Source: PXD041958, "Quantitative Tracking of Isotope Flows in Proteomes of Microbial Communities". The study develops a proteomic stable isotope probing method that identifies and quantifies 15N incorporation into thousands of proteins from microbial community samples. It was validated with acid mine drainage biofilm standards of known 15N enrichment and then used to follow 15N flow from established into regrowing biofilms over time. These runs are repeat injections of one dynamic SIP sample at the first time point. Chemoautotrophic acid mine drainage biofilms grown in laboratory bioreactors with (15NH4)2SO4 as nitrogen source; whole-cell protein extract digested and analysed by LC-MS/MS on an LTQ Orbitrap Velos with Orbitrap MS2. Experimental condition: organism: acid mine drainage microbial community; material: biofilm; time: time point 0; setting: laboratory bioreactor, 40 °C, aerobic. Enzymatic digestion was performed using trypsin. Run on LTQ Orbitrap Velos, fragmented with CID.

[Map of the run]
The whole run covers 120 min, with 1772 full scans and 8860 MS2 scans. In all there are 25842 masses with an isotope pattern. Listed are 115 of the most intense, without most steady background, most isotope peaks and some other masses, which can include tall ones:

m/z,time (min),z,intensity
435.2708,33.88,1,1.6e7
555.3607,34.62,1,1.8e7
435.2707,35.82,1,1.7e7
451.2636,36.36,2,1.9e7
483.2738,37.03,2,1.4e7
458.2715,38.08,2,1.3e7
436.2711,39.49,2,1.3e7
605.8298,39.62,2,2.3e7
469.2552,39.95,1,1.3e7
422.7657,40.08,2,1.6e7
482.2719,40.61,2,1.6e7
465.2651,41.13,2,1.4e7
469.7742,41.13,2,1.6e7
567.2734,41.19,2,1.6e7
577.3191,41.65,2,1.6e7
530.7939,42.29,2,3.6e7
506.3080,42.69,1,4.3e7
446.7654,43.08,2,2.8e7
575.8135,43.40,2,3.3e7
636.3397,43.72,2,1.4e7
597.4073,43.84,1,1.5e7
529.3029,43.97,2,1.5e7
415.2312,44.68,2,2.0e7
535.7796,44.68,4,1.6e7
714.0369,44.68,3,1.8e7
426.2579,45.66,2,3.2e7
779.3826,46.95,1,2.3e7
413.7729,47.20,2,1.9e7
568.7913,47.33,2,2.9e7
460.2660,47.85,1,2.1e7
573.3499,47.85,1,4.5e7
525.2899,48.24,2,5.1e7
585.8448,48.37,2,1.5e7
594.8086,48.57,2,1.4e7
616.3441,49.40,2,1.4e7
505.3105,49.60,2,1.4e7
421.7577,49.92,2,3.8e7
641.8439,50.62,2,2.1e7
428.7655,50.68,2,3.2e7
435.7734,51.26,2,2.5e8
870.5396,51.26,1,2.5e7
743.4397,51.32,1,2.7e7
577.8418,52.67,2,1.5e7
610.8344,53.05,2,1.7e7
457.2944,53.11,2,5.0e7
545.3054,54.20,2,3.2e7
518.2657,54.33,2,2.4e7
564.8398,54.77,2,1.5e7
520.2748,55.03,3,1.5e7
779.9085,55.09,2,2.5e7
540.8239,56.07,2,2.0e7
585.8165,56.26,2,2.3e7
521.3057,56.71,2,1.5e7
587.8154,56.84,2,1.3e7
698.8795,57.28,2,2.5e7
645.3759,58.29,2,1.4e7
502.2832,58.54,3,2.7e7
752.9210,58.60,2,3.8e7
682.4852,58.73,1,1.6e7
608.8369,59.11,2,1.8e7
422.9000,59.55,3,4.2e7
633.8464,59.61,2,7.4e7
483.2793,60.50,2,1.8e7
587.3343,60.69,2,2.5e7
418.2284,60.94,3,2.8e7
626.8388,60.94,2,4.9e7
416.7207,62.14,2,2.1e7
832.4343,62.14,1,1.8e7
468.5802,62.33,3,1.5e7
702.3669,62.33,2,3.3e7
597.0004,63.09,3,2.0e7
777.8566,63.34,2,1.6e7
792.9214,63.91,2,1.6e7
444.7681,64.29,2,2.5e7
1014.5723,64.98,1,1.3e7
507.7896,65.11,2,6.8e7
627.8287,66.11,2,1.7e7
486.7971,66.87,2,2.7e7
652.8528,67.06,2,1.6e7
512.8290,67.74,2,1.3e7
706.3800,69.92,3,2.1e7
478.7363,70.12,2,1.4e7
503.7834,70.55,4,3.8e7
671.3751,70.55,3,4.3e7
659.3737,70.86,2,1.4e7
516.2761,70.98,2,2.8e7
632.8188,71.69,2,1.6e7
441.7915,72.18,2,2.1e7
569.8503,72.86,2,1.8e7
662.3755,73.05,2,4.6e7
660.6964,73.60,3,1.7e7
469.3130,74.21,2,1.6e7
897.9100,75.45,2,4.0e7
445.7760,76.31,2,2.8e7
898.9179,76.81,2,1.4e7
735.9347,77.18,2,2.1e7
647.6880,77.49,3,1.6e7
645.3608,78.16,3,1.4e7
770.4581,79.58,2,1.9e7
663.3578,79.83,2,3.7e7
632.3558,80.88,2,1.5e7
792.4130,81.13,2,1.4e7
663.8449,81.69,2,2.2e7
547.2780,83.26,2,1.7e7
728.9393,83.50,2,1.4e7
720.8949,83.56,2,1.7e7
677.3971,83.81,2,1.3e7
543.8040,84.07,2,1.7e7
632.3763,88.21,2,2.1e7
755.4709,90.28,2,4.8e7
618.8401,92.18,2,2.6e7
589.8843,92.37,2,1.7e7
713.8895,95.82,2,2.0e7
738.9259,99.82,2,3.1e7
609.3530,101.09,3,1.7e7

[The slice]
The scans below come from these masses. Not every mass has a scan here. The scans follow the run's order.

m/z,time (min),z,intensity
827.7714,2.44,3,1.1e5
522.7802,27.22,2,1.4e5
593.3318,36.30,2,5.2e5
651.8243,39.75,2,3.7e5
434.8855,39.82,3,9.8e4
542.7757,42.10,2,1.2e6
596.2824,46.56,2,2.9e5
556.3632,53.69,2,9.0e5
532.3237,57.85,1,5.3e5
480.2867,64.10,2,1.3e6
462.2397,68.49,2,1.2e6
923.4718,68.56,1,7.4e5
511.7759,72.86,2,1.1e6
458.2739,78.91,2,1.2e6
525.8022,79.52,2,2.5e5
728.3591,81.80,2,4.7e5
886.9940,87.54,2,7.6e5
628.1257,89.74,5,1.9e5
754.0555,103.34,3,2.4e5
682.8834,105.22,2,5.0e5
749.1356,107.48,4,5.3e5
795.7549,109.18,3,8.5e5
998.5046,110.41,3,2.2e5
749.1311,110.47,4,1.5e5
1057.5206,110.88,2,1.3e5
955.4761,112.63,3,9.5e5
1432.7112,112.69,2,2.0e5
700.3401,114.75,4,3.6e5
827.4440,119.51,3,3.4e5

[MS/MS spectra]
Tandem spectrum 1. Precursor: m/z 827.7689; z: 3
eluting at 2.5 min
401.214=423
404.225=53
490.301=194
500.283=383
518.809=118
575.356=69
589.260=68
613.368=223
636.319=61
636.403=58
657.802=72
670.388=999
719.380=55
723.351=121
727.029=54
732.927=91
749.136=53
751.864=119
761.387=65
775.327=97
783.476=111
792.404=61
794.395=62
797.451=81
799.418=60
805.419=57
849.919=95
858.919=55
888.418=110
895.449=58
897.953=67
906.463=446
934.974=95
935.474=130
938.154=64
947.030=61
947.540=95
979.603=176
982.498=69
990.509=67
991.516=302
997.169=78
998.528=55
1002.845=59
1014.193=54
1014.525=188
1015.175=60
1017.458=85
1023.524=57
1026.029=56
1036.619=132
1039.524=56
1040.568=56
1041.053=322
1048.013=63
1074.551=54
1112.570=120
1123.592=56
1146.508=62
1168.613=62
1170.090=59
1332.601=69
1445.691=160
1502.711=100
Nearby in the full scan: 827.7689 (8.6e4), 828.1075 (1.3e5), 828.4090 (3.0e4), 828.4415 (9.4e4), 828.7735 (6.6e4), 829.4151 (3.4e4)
Assignment: SLDSWWLQ(deam)ESVLGPVLGIVPER
Posterior probability: 98%
Next best: none
Peak assignments: 401.214 -> y3, 490.301 -> y9^2, 500.283 -> y4, 518.809 -> y10^2, 575.356 -> y11^2, 589.260 -> b5, 613.368 -> y5, 670.388 -> y6, 732.927 -> y14^2, 775.327 -> b6, 783.476 -> y7, 797.451 -> y15^2, 888.418 -> b7, 947.030 -> y17^2, 947.540 -> y17^2+i, 979.603 -> y9, 1017.458 -> b8, 1036.619 -> y10, 1146.508 -> b9, 1332.601 -> b11, 1445.691 -> b12, 1502.711 -> b13

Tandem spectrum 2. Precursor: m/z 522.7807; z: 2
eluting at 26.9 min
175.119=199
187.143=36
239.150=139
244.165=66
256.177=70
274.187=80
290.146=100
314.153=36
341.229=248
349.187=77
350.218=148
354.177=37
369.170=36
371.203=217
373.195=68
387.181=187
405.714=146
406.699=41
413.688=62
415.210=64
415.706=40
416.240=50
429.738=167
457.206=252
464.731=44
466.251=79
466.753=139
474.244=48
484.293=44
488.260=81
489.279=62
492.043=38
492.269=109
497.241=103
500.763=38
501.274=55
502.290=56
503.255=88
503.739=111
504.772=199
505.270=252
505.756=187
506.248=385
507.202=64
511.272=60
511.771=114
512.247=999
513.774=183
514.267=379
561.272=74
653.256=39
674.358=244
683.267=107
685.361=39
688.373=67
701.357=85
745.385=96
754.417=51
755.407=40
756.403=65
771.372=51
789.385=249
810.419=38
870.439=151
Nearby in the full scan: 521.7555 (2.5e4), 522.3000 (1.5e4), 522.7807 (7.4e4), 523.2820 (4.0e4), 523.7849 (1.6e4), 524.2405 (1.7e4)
Assignment: VRDLSNANR
Posterior probability: 99%
Next best: none
Peak assignments: 175.119 -> y1, 239.150 -> b2-NH3, 256.177 -> b2, 354.177 -> b3-NH3, 371.203 -> b3, 464.731 -> y8-NH3^2, 474.244 -> y4, 484.293 -> b4, 513.774 -> parent-H2O^2, 514.267 -> parent-NH3^2, 561.272 -> y5, 674.358 -> y6, 685.361 -> b6, 756.403 -> b7, 771.372 -> y7-H2O, 789.385 -> y7, 870.439 -> b8

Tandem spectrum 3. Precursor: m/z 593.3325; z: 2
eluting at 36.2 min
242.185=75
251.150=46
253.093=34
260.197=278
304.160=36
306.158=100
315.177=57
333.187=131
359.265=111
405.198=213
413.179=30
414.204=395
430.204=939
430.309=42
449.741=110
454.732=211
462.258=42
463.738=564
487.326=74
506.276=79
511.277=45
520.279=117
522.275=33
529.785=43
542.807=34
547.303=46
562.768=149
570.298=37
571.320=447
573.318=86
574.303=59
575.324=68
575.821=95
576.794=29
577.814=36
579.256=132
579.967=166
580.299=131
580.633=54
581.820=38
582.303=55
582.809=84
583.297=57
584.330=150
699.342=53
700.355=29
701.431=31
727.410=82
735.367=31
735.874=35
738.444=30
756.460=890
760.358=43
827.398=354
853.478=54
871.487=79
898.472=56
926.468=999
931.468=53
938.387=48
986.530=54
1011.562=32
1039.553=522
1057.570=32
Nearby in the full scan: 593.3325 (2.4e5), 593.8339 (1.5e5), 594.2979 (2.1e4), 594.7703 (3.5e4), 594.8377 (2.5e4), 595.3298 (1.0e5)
Assignment: TGRN(deam)PATGAVIK
Posterior probability: 99%
Next best: none
Peak assignments: 242.185 -> y2-H2O, 260.197 -> y2, 315.177 -> b3, 359.265 -> y3, 405.198 -> b9-H2O^2, 413.179 -> b4-NH3, 414.204 -> b9^2, 430.204 -> b4, 454.732 -> b10-H2O^2, 463.738 -> b10^2, 487.326 -> y5, 511.277 -> b11-H2O^2, 520.279 -> b11^2, 542.807 -> y11^2, 584.330 -> parent-H2O^2, 699.342 -> b7, 738.444 -> y8-H2O, 756.460 -> y8, 827.398 -> b9, 853.478 -> y9-H2O, 871.487 -> y9, 898.472 -> a10, 926.468 -> b10, 1011.562 -> a11, 1039.553 -> b11

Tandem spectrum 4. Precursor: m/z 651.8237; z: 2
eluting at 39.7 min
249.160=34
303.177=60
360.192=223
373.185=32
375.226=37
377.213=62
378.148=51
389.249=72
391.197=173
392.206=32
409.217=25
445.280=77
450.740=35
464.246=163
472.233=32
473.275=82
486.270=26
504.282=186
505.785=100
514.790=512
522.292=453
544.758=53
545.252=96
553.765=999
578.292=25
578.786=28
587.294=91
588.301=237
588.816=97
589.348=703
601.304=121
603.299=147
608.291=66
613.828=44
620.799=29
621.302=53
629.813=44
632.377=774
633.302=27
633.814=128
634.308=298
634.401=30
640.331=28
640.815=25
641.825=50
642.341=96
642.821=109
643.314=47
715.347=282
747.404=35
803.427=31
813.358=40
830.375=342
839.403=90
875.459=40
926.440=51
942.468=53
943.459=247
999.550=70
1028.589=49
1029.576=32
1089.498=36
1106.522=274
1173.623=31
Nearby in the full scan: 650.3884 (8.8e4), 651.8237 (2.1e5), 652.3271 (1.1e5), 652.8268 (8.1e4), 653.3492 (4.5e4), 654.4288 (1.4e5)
Assignment: PVYLDNHSTTR
Posterior probability: 99%
Next best: none
Peak assignments: 360.192 -> b3, 377.213 -> y3, 445.280 -> a4, 464.246 -> y4, 472.233 -> y8^2, 473.275 -> b4, 544.758 -> y9-H2O^2, 545.252 -> y9-NH3^2, 553.765 -> y9^2, 588.301 -> b5, 601.304 -> y5, 603.299 -> y10^2, 642.821 -> parent-H2O^2, 643.314 -> parent-NH3^2, 715.347 -> y6, 830.375 -> y7, 839.403 -> b7, 926.440 -> b8, 943.459 -> y8, 1089.498 -> y9-NH3, 1106.522 -> y9

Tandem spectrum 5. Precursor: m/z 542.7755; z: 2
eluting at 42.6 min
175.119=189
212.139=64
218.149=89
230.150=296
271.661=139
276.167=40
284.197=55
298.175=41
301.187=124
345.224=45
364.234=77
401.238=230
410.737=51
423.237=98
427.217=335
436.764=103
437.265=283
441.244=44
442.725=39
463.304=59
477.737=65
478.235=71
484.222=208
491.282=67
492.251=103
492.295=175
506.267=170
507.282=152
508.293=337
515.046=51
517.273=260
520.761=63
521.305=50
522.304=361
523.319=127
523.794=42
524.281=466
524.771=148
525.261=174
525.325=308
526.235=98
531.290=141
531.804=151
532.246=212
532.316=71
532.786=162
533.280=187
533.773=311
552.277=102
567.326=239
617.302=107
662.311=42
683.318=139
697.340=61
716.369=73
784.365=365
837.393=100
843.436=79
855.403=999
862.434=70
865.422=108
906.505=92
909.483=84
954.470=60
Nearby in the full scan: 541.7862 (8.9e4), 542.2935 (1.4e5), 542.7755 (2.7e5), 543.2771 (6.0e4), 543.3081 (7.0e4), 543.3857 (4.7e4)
Assignment: TKATMEFTR
Posterior probability: 99%
Next best: none
Peak assignments: 175.119 -> y1, 212.139 -> b2-H2O, 230.150 -> b2, 276.167 -> y2, 301.187 -> b3, 423.237 -> y3, 492.251 -> y8^2, 533.280 -> b5, 533.773 -> parent-H2O^2, 552.277 -> y4, 662.311 -> b6, 683.318 -> y5, 784.365 -> y6, 837.393 -> y7-H2O, 855.403 -> y7

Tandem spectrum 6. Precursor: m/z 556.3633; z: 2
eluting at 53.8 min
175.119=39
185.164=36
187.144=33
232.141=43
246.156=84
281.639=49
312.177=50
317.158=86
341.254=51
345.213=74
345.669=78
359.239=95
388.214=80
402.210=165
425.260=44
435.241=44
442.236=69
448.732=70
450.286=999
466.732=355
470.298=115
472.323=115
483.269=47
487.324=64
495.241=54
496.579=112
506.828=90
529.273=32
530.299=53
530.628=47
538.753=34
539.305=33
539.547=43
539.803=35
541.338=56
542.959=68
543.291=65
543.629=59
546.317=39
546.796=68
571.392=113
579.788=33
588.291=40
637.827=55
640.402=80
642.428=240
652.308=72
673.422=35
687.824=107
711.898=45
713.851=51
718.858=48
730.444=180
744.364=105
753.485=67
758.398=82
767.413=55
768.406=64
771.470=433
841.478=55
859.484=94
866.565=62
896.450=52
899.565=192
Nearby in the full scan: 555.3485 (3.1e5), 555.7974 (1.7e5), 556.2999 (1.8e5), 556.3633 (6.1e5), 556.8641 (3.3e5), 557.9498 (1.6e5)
Assignment: VIKQ(deam)AVLIAR
Posterior probability: 99%
Next best: none
Peak assignments: 175.119 -> y1, 185.164 -> a2, 246.156 -> y2, 341.254 -> b3, 359.239 -> y3, 450.286 -> y8^2, 470.298 -> b4, 472.323 -> y4, 506.828 -> y9^2, 541.338 -> b5, 571.392 -> y5, 640.402 -> b6, 642.428 -> y6, 753.485 -> b7, 771.470 -> y7, 866.565 -> b8, 899.565 -> y8

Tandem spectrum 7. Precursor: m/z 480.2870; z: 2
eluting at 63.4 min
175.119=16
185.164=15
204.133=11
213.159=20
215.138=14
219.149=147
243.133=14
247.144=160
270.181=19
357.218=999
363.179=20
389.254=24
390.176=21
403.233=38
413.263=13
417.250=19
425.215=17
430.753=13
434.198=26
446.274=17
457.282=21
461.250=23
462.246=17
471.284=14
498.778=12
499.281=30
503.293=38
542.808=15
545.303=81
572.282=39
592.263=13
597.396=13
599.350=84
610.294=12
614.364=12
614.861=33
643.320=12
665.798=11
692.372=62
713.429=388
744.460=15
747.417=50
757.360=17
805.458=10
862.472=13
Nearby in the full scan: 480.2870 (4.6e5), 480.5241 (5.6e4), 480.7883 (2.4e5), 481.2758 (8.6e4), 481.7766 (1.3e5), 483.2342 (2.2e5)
Assignment: VFPIGAVTR
Posterior probability: 95%
Next best: none
Peak assignments: 175.119 -> y1, 219.149 -> a2, 247.144 -> b2, 357.218 -> y7^2, 430.753 -> y8^2, 446.274 -> y4, 457.282 -> b4, 471.284 -> parent-H2O^2, 503.293 -> y5, 599.350 -> y6-NH3, 713.429 -> y7

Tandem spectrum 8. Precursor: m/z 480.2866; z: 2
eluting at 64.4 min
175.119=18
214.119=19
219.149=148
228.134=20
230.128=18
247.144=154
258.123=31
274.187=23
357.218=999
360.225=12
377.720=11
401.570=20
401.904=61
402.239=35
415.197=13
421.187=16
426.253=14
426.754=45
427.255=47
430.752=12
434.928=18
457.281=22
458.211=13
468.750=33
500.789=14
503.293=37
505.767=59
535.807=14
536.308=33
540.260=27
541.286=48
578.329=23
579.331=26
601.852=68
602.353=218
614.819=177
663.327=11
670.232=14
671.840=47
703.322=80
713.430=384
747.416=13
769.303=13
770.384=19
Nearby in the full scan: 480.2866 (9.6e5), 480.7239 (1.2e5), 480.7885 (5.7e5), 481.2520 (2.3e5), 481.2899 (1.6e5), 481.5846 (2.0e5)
The same precursor as scan 7. Shared peaks include that scan's b2, b4, y1, y5, y7, y7^2 and y8^2.
Assignment: VFPIGAVTR
Posterior probability: 95%
Next best: none
Peak assignments: 175.119 -> y1, 219.149 -> a2, 228.134 -> int(GAV), 247.144 -> b2, 357.218 -> y7^2, 430.752 -> y8^2, 457.281 -> b4, 503.293 -> y5, 713.430 -> y7

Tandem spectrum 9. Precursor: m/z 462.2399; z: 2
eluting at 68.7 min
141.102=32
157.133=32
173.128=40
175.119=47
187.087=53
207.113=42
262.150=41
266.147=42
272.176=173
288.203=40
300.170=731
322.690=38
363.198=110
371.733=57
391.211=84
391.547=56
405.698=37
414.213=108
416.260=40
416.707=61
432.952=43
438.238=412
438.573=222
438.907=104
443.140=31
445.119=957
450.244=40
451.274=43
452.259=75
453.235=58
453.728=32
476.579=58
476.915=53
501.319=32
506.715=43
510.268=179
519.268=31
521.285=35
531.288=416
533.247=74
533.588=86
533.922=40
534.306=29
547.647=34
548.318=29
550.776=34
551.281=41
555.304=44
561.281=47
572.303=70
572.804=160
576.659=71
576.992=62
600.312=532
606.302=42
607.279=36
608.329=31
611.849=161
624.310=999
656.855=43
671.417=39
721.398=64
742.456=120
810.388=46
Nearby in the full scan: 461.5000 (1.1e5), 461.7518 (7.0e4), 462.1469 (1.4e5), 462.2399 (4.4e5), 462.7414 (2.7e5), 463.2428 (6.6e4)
Assignment: LWNFTSR
Posterior probability: 95%
Next best: none
Peak assignments: 175.119 -> y1, 262.150 -> y2, 272.176 -> a2, 300.170 -> b2, 363.198 -> y3, 405.698 -> y6^2, 414.213 -> b3, 453.235 -> parent-H2O^2, 453.728 -> parent-NH3^2, 510.268 -> y4, 561.281 -> b4, 606.302 -> y5-H2O, 607.279 -> y5-NH3, 624.310 -> y5, 810.388 -> y6

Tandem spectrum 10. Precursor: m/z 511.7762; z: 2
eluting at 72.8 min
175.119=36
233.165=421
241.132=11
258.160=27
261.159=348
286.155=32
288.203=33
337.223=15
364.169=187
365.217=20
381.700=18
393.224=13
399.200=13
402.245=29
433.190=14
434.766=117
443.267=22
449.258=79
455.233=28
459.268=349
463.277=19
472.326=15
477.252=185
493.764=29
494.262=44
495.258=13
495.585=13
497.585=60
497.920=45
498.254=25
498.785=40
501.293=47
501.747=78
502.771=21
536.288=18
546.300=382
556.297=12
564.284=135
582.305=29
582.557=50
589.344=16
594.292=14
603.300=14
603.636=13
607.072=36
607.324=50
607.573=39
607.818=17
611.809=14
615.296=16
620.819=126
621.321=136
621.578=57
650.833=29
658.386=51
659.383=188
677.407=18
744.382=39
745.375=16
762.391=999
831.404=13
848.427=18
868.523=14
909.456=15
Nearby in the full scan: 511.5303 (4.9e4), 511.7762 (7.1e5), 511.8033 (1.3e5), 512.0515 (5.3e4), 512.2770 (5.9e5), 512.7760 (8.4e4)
Assignment: LFCLSGNIR
Posterior probability: 99%
Next best: none
Peak assignments: 175.119 -> y1, 233.165 -> a2, 261.159 -> b2, 288.203 -> y2, 364.169 -> b3, 381.700 -> y7^2, 402.245 -> y3, 449.258 -> a4, 455.233 -> y8^2, 459.268 -> y4, 477.252 -> b4, 502.771 -> parent-H2O^2, 536.288 -> a5, 546.300 -> y5, 564.284 -> b5, 603.300 -> b6-H2O, 659.383 -> y6, 744.382 -> y7-H2O, 762.391 -> y7, 831.404 -> b8-NH3, 848.427 -> b8, 909.456 -> y8

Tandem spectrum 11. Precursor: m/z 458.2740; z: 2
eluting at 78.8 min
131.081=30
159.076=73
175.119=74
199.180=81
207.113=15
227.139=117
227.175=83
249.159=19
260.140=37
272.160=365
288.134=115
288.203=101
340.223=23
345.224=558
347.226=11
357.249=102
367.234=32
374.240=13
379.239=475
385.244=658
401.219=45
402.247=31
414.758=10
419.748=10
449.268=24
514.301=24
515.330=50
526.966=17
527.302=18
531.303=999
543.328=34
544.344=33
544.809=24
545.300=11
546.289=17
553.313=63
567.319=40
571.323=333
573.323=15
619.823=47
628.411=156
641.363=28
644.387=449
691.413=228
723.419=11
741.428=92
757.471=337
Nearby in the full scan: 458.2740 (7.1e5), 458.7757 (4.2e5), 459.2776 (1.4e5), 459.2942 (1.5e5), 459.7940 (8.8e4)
Assignment: SALLWGIR
Posterior probability: 99%
Next best: none
Peak assignments: 131.081 -> a2, 159.076 -> b2, 175.119 -> y1, 199.180 -> int(LL-CO), 227.175 -> int(LL), 272.160 -> b3, 288.203 -> y2, 345.224 -> y3, 357.249 -> a4, 367.234 -> b4-H2O, 379.239 -> y6^2, 385.244 -> b4, 414.758 -> y7^2, 449.268 -> parent-H2O^2, 531.303 -> y4, 543.328 -> a5, 553.313 -> b5-H2O, 571.323 -> b5, 644.387 -> y5, 723.419 -> b7-H2O, 741.428 -> b7, 757.471 -> y6

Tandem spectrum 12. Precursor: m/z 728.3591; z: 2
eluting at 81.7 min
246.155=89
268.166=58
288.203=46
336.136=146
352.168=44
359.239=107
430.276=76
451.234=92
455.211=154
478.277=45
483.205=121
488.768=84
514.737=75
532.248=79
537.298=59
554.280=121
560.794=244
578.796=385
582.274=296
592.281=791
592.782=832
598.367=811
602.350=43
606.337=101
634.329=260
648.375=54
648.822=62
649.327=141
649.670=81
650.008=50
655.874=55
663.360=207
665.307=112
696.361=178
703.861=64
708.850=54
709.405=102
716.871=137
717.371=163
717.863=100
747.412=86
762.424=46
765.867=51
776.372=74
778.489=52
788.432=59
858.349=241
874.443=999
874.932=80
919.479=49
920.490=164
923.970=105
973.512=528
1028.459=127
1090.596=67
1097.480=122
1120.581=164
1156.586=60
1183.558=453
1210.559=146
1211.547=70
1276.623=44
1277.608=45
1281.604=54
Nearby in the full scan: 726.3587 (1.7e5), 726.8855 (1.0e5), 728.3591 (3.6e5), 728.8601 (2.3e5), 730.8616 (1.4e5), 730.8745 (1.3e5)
Assignment: MGFFVM(ox)EPAALAR
Posterior probability: 99%
Next best: none
Peak assignments: 246.155 -> y2, 336.136 -> b3, 359.239 -> y3, 430.276 -> y4, 451.234 -> int(GFFV), 455.211 -> a4, 483.205 -> b4, 554.280 -> a5, 560.794 -> y10^2, 582.274 -> b5, 598.367 -> y6, 634.329 -> y11^2, 665.307 -> b6-CH4SO, 696.361 -> parent-CH4SO^2, 709.405 -> y7-H2O, 858.349 -> b7, 874.443 -> y8, 973.512 -> y9, 1097.480 -> b10, 1120.581 -> y10, 1210.559 -> b11, 1281.604 -> b12

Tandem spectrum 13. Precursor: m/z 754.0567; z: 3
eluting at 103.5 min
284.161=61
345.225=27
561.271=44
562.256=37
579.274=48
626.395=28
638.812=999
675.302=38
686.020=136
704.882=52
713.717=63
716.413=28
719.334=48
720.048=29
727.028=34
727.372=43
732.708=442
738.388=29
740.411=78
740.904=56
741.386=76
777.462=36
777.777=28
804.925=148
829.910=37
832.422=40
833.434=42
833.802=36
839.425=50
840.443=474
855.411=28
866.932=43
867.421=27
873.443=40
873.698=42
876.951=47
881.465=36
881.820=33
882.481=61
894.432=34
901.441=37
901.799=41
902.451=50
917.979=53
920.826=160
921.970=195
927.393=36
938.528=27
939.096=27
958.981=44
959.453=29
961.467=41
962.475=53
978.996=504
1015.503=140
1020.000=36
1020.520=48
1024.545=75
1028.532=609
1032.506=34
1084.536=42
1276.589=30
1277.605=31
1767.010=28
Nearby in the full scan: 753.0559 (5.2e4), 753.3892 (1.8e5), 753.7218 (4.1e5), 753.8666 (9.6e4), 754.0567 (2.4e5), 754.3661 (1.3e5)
Assignment: TTVNYAEATFAALKQTIEMR isolated at M+2
Posterior probability: 90%
Next best: none
Peak assignments: 284.161 -> b3-H2O, 561.271 -> b5-H2O, 562.256 -> b5-NH3, 579.274 -> b5, 686.020 -> y18^3, 704.882 -> y12^2, 740.411 -> y13^2, 741.386 -> b14^2, 804.925 -> y14^2, 840.443 -> y15^2, 921.970 -> y16^2, 978.996 -> y17^2, 1028.532 -> y18^2

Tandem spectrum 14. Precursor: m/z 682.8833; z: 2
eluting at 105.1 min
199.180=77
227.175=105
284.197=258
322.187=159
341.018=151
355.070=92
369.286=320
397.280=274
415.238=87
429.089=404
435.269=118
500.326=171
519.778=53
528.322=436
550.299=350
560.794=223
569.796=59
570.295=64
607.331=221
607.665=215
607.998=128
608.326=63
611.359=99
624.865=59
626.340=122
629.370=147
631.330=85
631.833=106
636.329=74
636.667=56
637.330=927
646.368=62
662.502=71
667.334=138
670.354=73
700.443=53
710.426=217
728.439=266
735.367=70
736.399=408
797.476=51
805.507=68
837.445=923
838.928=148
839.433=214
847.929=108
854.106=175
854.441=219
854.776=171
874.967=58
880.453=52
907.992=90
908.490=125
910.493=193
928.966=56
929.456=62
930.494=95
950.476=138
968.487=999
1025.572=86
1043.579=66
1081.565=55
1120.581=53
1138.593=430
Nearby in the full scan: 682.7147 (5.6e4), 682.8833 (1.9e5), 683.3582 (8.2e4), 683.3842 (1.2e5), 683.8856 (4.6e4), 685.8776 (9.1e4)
Assignment: LLGLMTVSDIFR
Posterior probability: 99%
Next best: none
Peak assignments: 199.180 -> a2, 227.175 -> b2, 284.197 -> b3, 322.187 -> y2, 369.286 -> a4, 397.280 -> b4, 415.238 -> int(LGLM), 435.269 -> y3, 500.326 -> a5, 528.322 -> b5, 550.299 -> y4, 560.794 -> y10-H2O^2, 569.796 -> y10^2, 570.295 -> y10^2+i, 611.359 -> b6-H2O, 626.340 -> y11^2, 629.370 -> b6, 637.330 -> y5, 700.443 -> a7, 710.426 -> b7-H2O, 728.439 -> b7, 736.399 -> y6, 837.445 -> y7, 930.494 -> b9, 950.476 -> y8-H2O, 968.487 -> y8, 1025.572 -> b10-H2O, 1043.579 -> b10, 1081.565 -> y9, 1120.581 -> y10-H2O, 1138.593 -> y10

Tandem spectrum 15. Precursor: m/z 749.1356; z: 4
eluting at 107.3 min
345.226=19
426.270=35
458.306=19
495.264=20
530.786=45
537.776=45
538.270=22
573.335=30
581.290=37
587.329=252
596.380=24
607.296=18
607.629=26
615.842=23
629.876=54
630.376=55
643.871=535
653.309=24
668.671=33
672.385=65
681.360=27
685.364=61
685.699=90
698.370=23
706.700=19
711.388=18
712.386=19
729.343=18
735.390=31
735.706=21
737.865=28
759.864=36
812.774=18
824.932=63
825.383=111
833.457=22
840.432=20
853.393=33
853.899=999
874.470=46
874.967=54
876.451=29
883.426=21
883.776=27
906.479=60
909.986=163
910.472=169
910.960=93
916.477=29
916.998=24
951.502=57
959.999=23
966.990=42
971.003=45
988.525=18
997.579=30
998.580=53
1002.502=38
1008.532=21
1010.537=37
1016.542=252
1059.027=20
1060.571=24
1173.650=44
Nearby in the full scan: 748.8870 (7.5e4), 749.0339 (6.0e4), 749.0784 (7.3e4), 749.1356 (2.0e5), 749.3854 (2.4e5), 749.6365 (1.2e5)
Assignment: YKDLQDIIAILGMDELSEDDKQ(deam)IVAR isolated at M+1
Posterior probability: 75%
Next best: none
Peak assignments: 345.226 -> y3, 458.306 -> y4, 495.264 -> b8^2, 530.786 -> b9^2, 537.776 -> y9^2, 581.290 -> y10^2, 587.329 -> b10^2, 607.296 -> y16^3, 607.629 -> y16^3+i, 643.871 -> b11^2, 668.671 -> y18^3, 672.385 -> b12^2, 759.864 -> y13^2, 825.383 -> y14^2, 853.899 -> y15^2, 876.451 -> b7, 883.426 -> b23^3, 916.477 -> b16^2, 959.999 -> b17^2, 966.990 -> y17^2, 1002.502 -> y18^2, 1059.027 -> y19^2, 1060.571 -> b9, 1173.650 -> b10

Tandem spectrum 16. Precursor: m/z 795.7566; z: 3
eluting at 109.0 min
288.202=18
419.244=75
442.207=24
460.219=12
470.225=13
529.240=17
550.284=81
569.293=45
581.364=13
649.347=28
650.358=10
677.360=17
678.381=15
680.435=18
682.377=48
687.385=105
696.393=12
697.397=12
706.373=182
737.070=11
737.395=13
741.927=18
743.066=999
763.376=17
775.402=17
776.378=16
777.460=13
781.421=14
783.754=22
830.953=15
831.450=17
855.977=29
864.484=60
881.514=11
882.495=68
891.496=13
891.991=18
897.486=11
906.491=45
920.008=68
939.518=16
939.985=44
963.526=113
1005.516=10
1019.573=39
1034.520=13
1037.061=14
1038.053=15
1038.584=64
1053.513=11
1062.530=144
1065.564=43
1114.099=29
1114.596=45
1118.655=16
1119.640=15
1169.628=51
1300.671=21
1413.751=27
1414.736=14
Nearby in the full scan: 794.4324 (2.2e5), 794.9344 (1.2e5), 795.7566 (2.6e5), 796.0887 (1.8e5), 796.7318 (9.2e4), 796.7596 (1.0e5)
Assignment: GTPGFSGADLANLVN(deam)EAALLAARR
Posterior probability: 45%
Next best: GTPGFSGADLAN(deam)LVNEAALLAARR 30%
The peaks do not settle the modification site.
Peak assignments under the best match: 442.207 -> b5-H2O, 460.219 -> b5, 529.240 -> b6-H2O, 697.397 -> y13-H2O^2, 741.927 -> y14^2, 743.066 -> y22^3, 855.977 -> y16^2, 882.495 -> y17-H2O^2, 891.496 -> y17^2, 891.991 -> y17^2+i, 920.008 -> y18^2, 963.526 -> y19^2, 1037.061 -> y20^2, 1065.564 -> y21^2, 1114.099 -> y22^2, 1114.596 -> y22^2+i, 1300.671 -> b14

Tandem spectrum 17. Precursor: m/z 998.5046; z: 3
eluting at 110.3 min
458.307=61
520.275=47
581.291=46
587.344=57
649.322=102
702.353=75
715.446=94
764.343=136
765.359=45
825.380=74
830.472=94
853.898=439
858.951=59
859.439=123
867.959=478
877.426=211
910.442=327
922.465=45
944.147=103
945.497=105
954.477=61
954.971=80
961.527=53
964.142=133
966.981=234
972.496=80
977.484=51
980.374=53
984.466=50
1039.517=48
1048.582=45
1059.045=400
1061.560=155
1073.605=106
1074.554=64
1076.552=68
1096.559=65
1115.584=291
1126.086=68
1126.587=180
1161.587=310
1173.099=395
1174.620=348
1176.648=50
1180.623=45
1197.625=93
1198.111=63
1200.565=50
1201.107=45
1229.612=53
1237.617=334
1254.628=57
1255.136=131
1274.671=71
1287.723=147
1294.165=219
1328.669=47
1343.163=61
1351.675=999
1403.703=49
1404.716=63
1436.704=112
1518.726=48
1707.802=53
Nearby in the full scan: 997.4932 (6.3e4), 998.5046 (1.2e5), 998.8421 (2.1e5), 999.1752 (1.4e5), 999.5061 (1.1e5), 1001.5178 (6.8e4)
Assignment: YKDLQ(deam)DIIAILGMDELSEDDKQ(deam)IVAR
Posterior probability: 99%
Next best: none
Peak assignments: 458.307 -> y4, 520.275 -> b4, 581.291 -> y10^2, 587.344 -> y5, 649.322 -> b5, 702.353 -> y12^2, 715.446 -> y6, 764.343 -> b6, 825.380 -> y14^2, 830.472 -> y7, 853.898 -> y15^2, 877.426 -> b7, 910.442 -> y16^2, 944.147 -> y25^3, 945.497 -> y8, 966.981 -> y17^2, 972.496 -> b8-H2O, 1059.045 -> y19^2, 1061.560 -> b9, 1074.554 -> y9, 1115.584 -> y20^2, 1161.587 -> y10, 1173.099 -> y21^2, 1174.620 -> b10, 1237.617 -> y22^2, 1274.671 -> y11, 1287.723 -> b11, 1294.165 -> y23^2, 1343.163 -> y24-NH3^2, 1351.675 -> y24^2, 1403.703 -> y12, 1404.716 -> y12+i, 1518.726 -> y13

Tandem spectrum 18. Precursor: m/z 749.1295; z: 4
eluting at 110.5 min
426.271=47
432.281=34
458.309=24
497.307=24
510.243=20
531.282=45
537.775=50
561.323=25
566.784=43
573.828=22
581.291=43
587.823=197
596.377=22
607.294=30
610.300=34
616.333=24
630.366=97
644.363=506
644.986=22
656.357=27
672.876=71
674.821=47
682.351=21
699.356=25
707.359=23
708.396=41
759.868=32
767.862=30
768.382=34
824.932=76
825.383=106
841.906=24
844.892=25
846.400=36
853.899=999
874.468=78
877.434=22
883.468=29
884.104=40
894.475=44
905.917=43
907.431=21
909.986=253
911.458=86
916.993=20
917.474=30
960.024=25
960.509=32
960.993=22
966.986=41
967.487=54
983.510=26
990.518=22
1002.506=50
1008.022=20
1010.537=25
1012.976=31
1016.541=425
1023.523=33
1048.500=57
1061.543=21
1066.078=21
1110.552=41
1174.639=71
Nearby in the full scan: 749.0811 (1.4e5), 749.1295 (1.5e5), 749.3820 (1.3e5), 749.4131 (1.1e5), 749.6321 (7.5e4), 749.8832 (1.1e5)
Same neutral mass as scan 17, in a different charge state and at about the same time. The peaks in common include scan 17's b7, b9, b10, y4, y10^2, y14^2, y15^2 and y17^2.
Assignment: YKDLQ(deam)DIIAILGMDELSEDDKQ(deam)IVAR
Posterior probability: 85%
Next best: none
Peak assignments: 458.309 -> y4, 531.282 -> b9^2, 537.775 -> y9^2, 581.291 -> y10^2, 587.823 -> b10^2, 607.294 -> y16^3, 644.363 -> b11^2, 644.986 -> y17^3, 672.876 -> b12^2, 759.868 -> y13^2, 825.383 -> y14^2, 844.892 -> y15-H2O^2, 853.899 -> y15^2, 877.434 -> b7, 966.986 -> y17^2, 967.487 -> y17^2+i, 990.518 -> b8, 1002.506 -> y18^2, 1061.543 -> b9, 1174.639 -> b10

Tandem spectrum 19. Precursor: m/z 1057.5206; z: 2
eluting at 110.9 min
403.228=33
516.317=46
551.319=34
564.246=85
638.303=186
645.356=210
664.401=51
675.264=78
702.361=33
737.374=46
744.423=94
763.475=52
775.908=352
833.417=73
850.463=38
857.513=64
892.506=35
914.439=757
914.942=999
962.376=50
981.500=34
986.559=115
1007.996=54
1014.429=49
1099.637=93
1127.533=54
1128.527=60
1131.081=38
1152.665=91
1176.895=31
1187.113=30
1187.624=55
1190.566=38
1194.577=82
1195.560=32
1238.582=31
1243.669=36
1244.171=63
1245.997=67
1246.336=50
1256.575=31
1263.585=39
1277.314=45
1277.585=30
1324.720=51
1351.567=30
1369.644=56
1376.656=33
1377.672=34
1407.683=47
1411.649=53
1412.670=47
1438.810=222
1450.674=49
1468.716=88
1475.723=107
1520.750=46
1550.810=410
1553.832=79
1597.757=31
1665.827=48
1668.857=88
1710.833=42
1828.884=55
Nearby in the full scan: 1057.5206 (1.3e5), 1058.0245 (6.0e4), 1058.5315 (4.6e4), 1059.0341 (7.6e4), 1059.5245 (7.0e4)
Assignment: VWYDPEGDFLEVLFEKK
Posterior probability: 90%
Next best: none
Peak assignments: 551.319 -> y4, 564.246 -> b4, 664.401 -> y5, 763.475 -> y6, 775.908 -> y13^2, 833.417 -> y14^2, 892.506 -> y7, 914.942 -> y15^2, 962.376 -> b8, 1007.996 -> y16^2, 1152.665 -> y9, 1324.720 -> y11, 1351.567 -> b11, 1450.674 -> b12, 1550.810 -> y13, 1665.827 -> y14, 1710.833 -> b14, 1828.884 -> y15

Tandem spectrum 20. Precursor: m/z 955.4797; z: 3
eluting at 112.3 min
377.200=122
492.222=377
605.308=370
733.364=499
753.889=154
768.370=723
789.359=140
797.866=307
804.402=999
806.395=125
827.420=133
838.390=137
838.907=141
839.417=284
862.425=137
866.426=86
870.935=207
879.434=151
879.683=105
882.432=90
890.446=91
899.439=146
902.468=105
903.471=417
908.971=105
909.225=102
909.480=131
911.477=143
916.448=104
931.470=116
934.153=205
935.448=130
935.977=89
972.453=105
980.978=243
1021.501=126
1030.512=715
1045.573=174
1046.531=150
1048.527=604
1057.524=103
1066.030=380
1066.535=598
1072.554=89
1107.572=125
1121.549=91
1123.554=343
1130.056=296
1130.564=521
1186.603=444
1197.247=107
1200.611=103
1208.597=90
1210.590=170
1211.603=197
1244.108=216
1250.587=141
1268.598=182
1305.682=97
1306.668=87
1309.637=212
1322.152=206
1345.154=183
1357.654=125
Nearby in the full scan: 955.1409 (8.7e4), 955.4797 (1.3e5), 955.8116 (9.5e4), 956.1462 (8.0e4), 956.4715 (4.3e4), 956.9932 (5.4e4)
Assignment: THLMDAVPLTLGQEFSGYVAQLDMAR isolated at M+1
Posterior probability: 99%
Next best: none
Peak assignments: 377.200 -> y3, 492.222 -> y4, 605.308 -> y5, 733.364 -> y6, 753.889 -> b14^2, 768.370 -> b7, 804.402 -> y7, 827.420 -> b15^2, 862.425 -> b16-NH3^2, 870.935 -> b16^2, 890.446 -> b17-H2O^2, 899.439 -> b17^2, 903.471 -> y8, 980.978 -> b18^2, 1021.501 -> b19-H2O^2, 1030.512 -> b19^2, 1048.527 -> y19^2, 1057.524 -> b20-NH3^2, 1066.030 -> b20^2, 1066.535 -> y9, 1121.549 -> b21-NH3^2, 1123.554 -> y10, 1130.056 -> b21^2, 1130.564 -> b21^2+i, 1186.603 -> b22^2, 1210.590 -> y11, 1211.603 -> y11+i, 1244.108 -> b23^2, 1309.637 -> b24^2, 1345.154 -> b25^2, 1357.654 -> y12

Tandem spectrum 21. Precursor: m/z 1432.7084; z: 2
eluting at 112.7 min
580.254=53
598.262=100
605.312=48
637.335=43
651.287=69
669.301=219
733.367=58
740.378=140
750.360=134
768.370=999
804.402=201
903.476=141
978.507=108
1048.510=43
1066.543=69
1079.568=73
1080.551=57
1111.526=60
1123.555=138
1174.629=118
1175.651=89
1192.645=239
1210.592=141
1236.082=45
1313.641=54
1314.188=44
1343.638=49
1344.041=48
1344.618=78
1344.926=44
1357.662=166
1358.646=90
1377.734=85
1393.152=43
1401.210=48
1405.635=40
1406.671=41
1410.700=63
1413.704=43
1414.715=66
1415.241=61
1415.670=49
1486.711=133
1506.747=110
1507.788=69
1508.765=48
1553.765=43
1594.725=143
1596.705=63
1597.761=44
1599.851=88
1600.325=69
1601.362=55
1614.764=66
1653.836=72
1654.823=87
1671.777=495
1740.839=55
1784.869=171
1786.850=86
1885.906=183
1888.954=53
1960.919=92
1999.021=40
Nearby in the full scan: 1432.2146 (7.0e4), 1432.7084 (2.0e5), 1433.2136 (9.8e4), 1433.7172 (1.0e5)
Assignment: THLMDAVPLTLGQEFSGYVAQLDMAR isolated at M+1
Posterior probability: 99%
Next best: none
Peak assignments: 580.254 -> b5-H2O, 598.262 -> b5, 605.312 -> y5, 651.287 -> b6-H2O, 669.301 -> b6, 733.367 -> y6, 740.378 -> a7, 750.360 -> b7-H2O, 768.370 -> b7, 804.402 -> y7, 903.476 -> y8, 978.507 -> b9, 1048.510 -> y19^2, 1066.543 -> y9, 1079.568 -> b10, 1123.555 -> y10, 1174.629 -> b11-H2O, 1192.645 -> b11, 1210.592 -> y11, 1357.662 -> y12, 1377.734 -> b13, 1486.711 -> y13, 1506.747 -> b14, 1597.761 -> y14-NH3, 1614.764 -> y14, 1653.836 -> b15, 1671.777 -> y15, 1740.839 -> b16, 1784.869 -> y16, 1885.906 -> y17, 1960.919 -> b18, 1999.021 -> y18

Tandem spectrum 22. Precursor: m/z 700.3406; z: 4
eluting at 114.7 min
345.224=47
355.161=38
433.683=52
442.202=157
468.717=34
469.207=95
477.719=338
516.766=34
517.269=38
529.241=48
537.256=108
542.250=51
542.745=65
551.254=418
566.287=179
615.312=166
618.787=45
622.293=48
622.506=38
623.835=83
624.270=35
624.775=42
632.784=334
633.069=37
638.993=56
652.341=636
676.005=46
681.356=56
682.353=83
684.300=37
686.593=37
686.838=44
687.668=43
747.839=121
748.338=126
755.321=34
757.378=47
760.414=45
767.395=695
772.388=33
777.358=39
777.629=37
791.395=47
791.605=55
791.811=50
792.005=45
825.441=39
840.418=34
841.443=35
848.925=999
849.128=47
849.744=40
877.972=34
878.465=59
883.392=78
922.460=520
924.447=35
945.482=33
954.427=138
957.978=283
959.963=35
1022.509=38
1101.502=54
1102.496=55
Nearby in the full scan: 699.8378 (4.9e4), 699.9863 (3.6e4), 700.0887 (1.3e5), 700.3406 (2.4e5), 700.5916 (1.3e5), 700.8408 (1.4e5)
Assignment: YDHLPEQAFYMVGTIEEAVEKAEK isolated at M+1
Posterior probability: 90%
Next best: none
Peak assignments: 355.161 -> int(PEQ), 433.683 -> b7-NH3^2, 442.202 -> b7^2, 468.717 -> b8-H2O^2, 469.207 -> b8-NH3^2, 477.719 -> b8^2, 516.766 -> y9^2, 517.269 -> y9^2+i, 529.241 -> b4, 542.250 -> b9-H2O^2, 542.745 -> b9-NH3^2, 551.254 -> b9^2, 566.287 -> y15^3, 615.312 -> y16^3, 623.835 -> y11^2, 624.270 -> b10-NH3^2, 624.775 -> b10-NH3^2+i, 632.784 -> b10^2, 638.993 -> y17^3, 652.341 -> y12^2, 747.839 -> b12^2, 748.338 -> b12^2+i, 767.395 -> y14^2, 840.418 -> y22^3, 848.925 -> y15^2, 883.392 -> b7, 922.460 -> y16^2, 954.427 -> b8, 957.978 -> y17^2, 1101.502 -> b9, 1102.496 -> b9+i

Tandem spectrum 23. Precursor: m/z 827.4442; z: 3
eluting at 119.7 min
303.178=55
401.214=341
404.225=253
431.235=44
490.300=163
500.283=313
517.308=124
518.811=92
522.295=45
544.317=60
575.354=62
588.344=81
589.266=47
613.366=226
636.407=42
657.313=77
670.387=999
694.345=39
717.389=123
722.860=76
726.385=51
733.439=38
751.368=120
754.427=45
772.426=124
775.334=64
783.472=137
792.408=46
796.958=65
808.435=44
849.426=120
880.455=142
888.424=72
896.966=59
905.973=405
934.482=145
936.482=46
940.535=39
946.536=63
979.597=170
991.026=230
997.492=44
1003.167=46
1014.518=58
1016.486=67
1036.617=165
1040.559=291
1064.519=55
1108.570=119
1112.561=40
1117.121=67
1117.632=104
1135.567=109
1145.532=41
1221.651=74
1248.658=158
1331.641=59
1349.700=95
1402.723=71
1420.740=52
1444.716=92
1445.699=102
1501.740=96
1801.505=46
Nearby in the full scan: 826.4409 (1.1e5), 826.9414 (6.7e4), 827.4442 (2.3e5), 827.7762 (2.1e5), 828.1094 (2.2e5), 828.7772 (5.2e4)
Relative to scan 1, this peptide measures about 0.97 Da lighter. Shared peaks include that scan's y5, y6, y7, y9, y9^2, y10, y10^2 and y11^2. Moved by the same mass: scan 1's b8 to 1016.486, b9 to 1145.532, b11 to 1331.641, b12 to 1444.716, b13 to 1501.740.
Assignment: SLDSWWLQESVLGPVLGIVPER
Posterior probability: 99%
Next best: none
Peak assignments: 401.214 -> y3, 490.300 -> y9^2, 500.283 -> y4, 518.811 -> y10^2, 575.354 -> y11^2, 589.266 -> b5, 613.366 -> y5, 670.387 -> y6, 775.334 -> b6, 783.472 -> y7, 796.958 -> y15^2, 888.424 -> b7, 946.536 -> y17^2, 979.597 -> y9, 1016.486 -> b8, 1036.617 -> y10, 1145.532 -> b9, 1331.641 -> b11, 1444.716 -> b12, 1501.740 -> b13

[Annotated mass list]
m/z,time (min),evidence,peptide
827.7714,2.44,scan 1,SLDSWWLQ(deam)ESVLGPVLGIVPER
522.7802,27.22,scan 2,VRDLSNANR
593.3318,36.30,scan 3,TGRN(deam)PATGAVIK
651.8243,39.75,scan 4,PVYLDNHSTTR
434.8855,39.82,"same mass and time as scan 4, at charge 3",PVYLDNHSTTR
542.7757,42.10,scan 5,TKATMEFTR
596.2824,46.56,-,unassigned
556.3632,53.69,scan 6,VIKQ(deam)AVLIAR
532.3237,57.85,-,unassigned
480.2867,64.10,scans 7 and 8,VFPIGAVTR
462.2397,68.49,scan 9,LWNFTSR
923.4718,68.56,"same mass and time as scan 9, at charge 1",LWNFTSR
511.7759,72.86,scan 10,LFCLSGNIR
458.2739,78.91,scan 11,SALLWGIR
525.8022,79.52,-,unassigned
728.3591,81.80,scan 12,MGFFVM(ox)EPAALAR
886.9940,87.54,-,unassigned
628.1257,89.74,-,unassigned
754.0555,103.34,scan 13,TTVNYAEATFAALKQTIEMR isolated at M+2
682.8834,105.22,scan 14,LLGLMTVSDIFR
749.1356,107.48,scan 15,YKDLQDIIAILGMDELSEDDKQ(deam)IVAR isolated at M+1 (uncertain)
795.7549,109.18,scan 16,GTPGFSGADLANLVN(deam)EAALLAARR (only a guess)
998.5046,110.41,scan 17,YKDLQ(deam)DIIAILGMDELSEDDKQ(deam)IVAR
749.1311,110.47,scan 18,YKDLQ(deam)DIIAILGMDELSEDDKQ(deam)IVAR
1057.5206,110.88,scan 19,VWYDPEGDFLEVLFEKK
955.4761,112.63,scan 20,THLMDAVPLTLGQEFSGYVAQLDMAR isolated at M+1
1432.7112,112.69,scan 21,THLMDAVPLTLGQEFSGYVAQLDMAR isolated at M+1
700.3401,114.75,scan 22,YDHLPEQAFYMVGTIEEAVEKAEK isolated at M+1
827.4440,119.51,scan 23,SLDSWWLQESVLGPVLGIVPER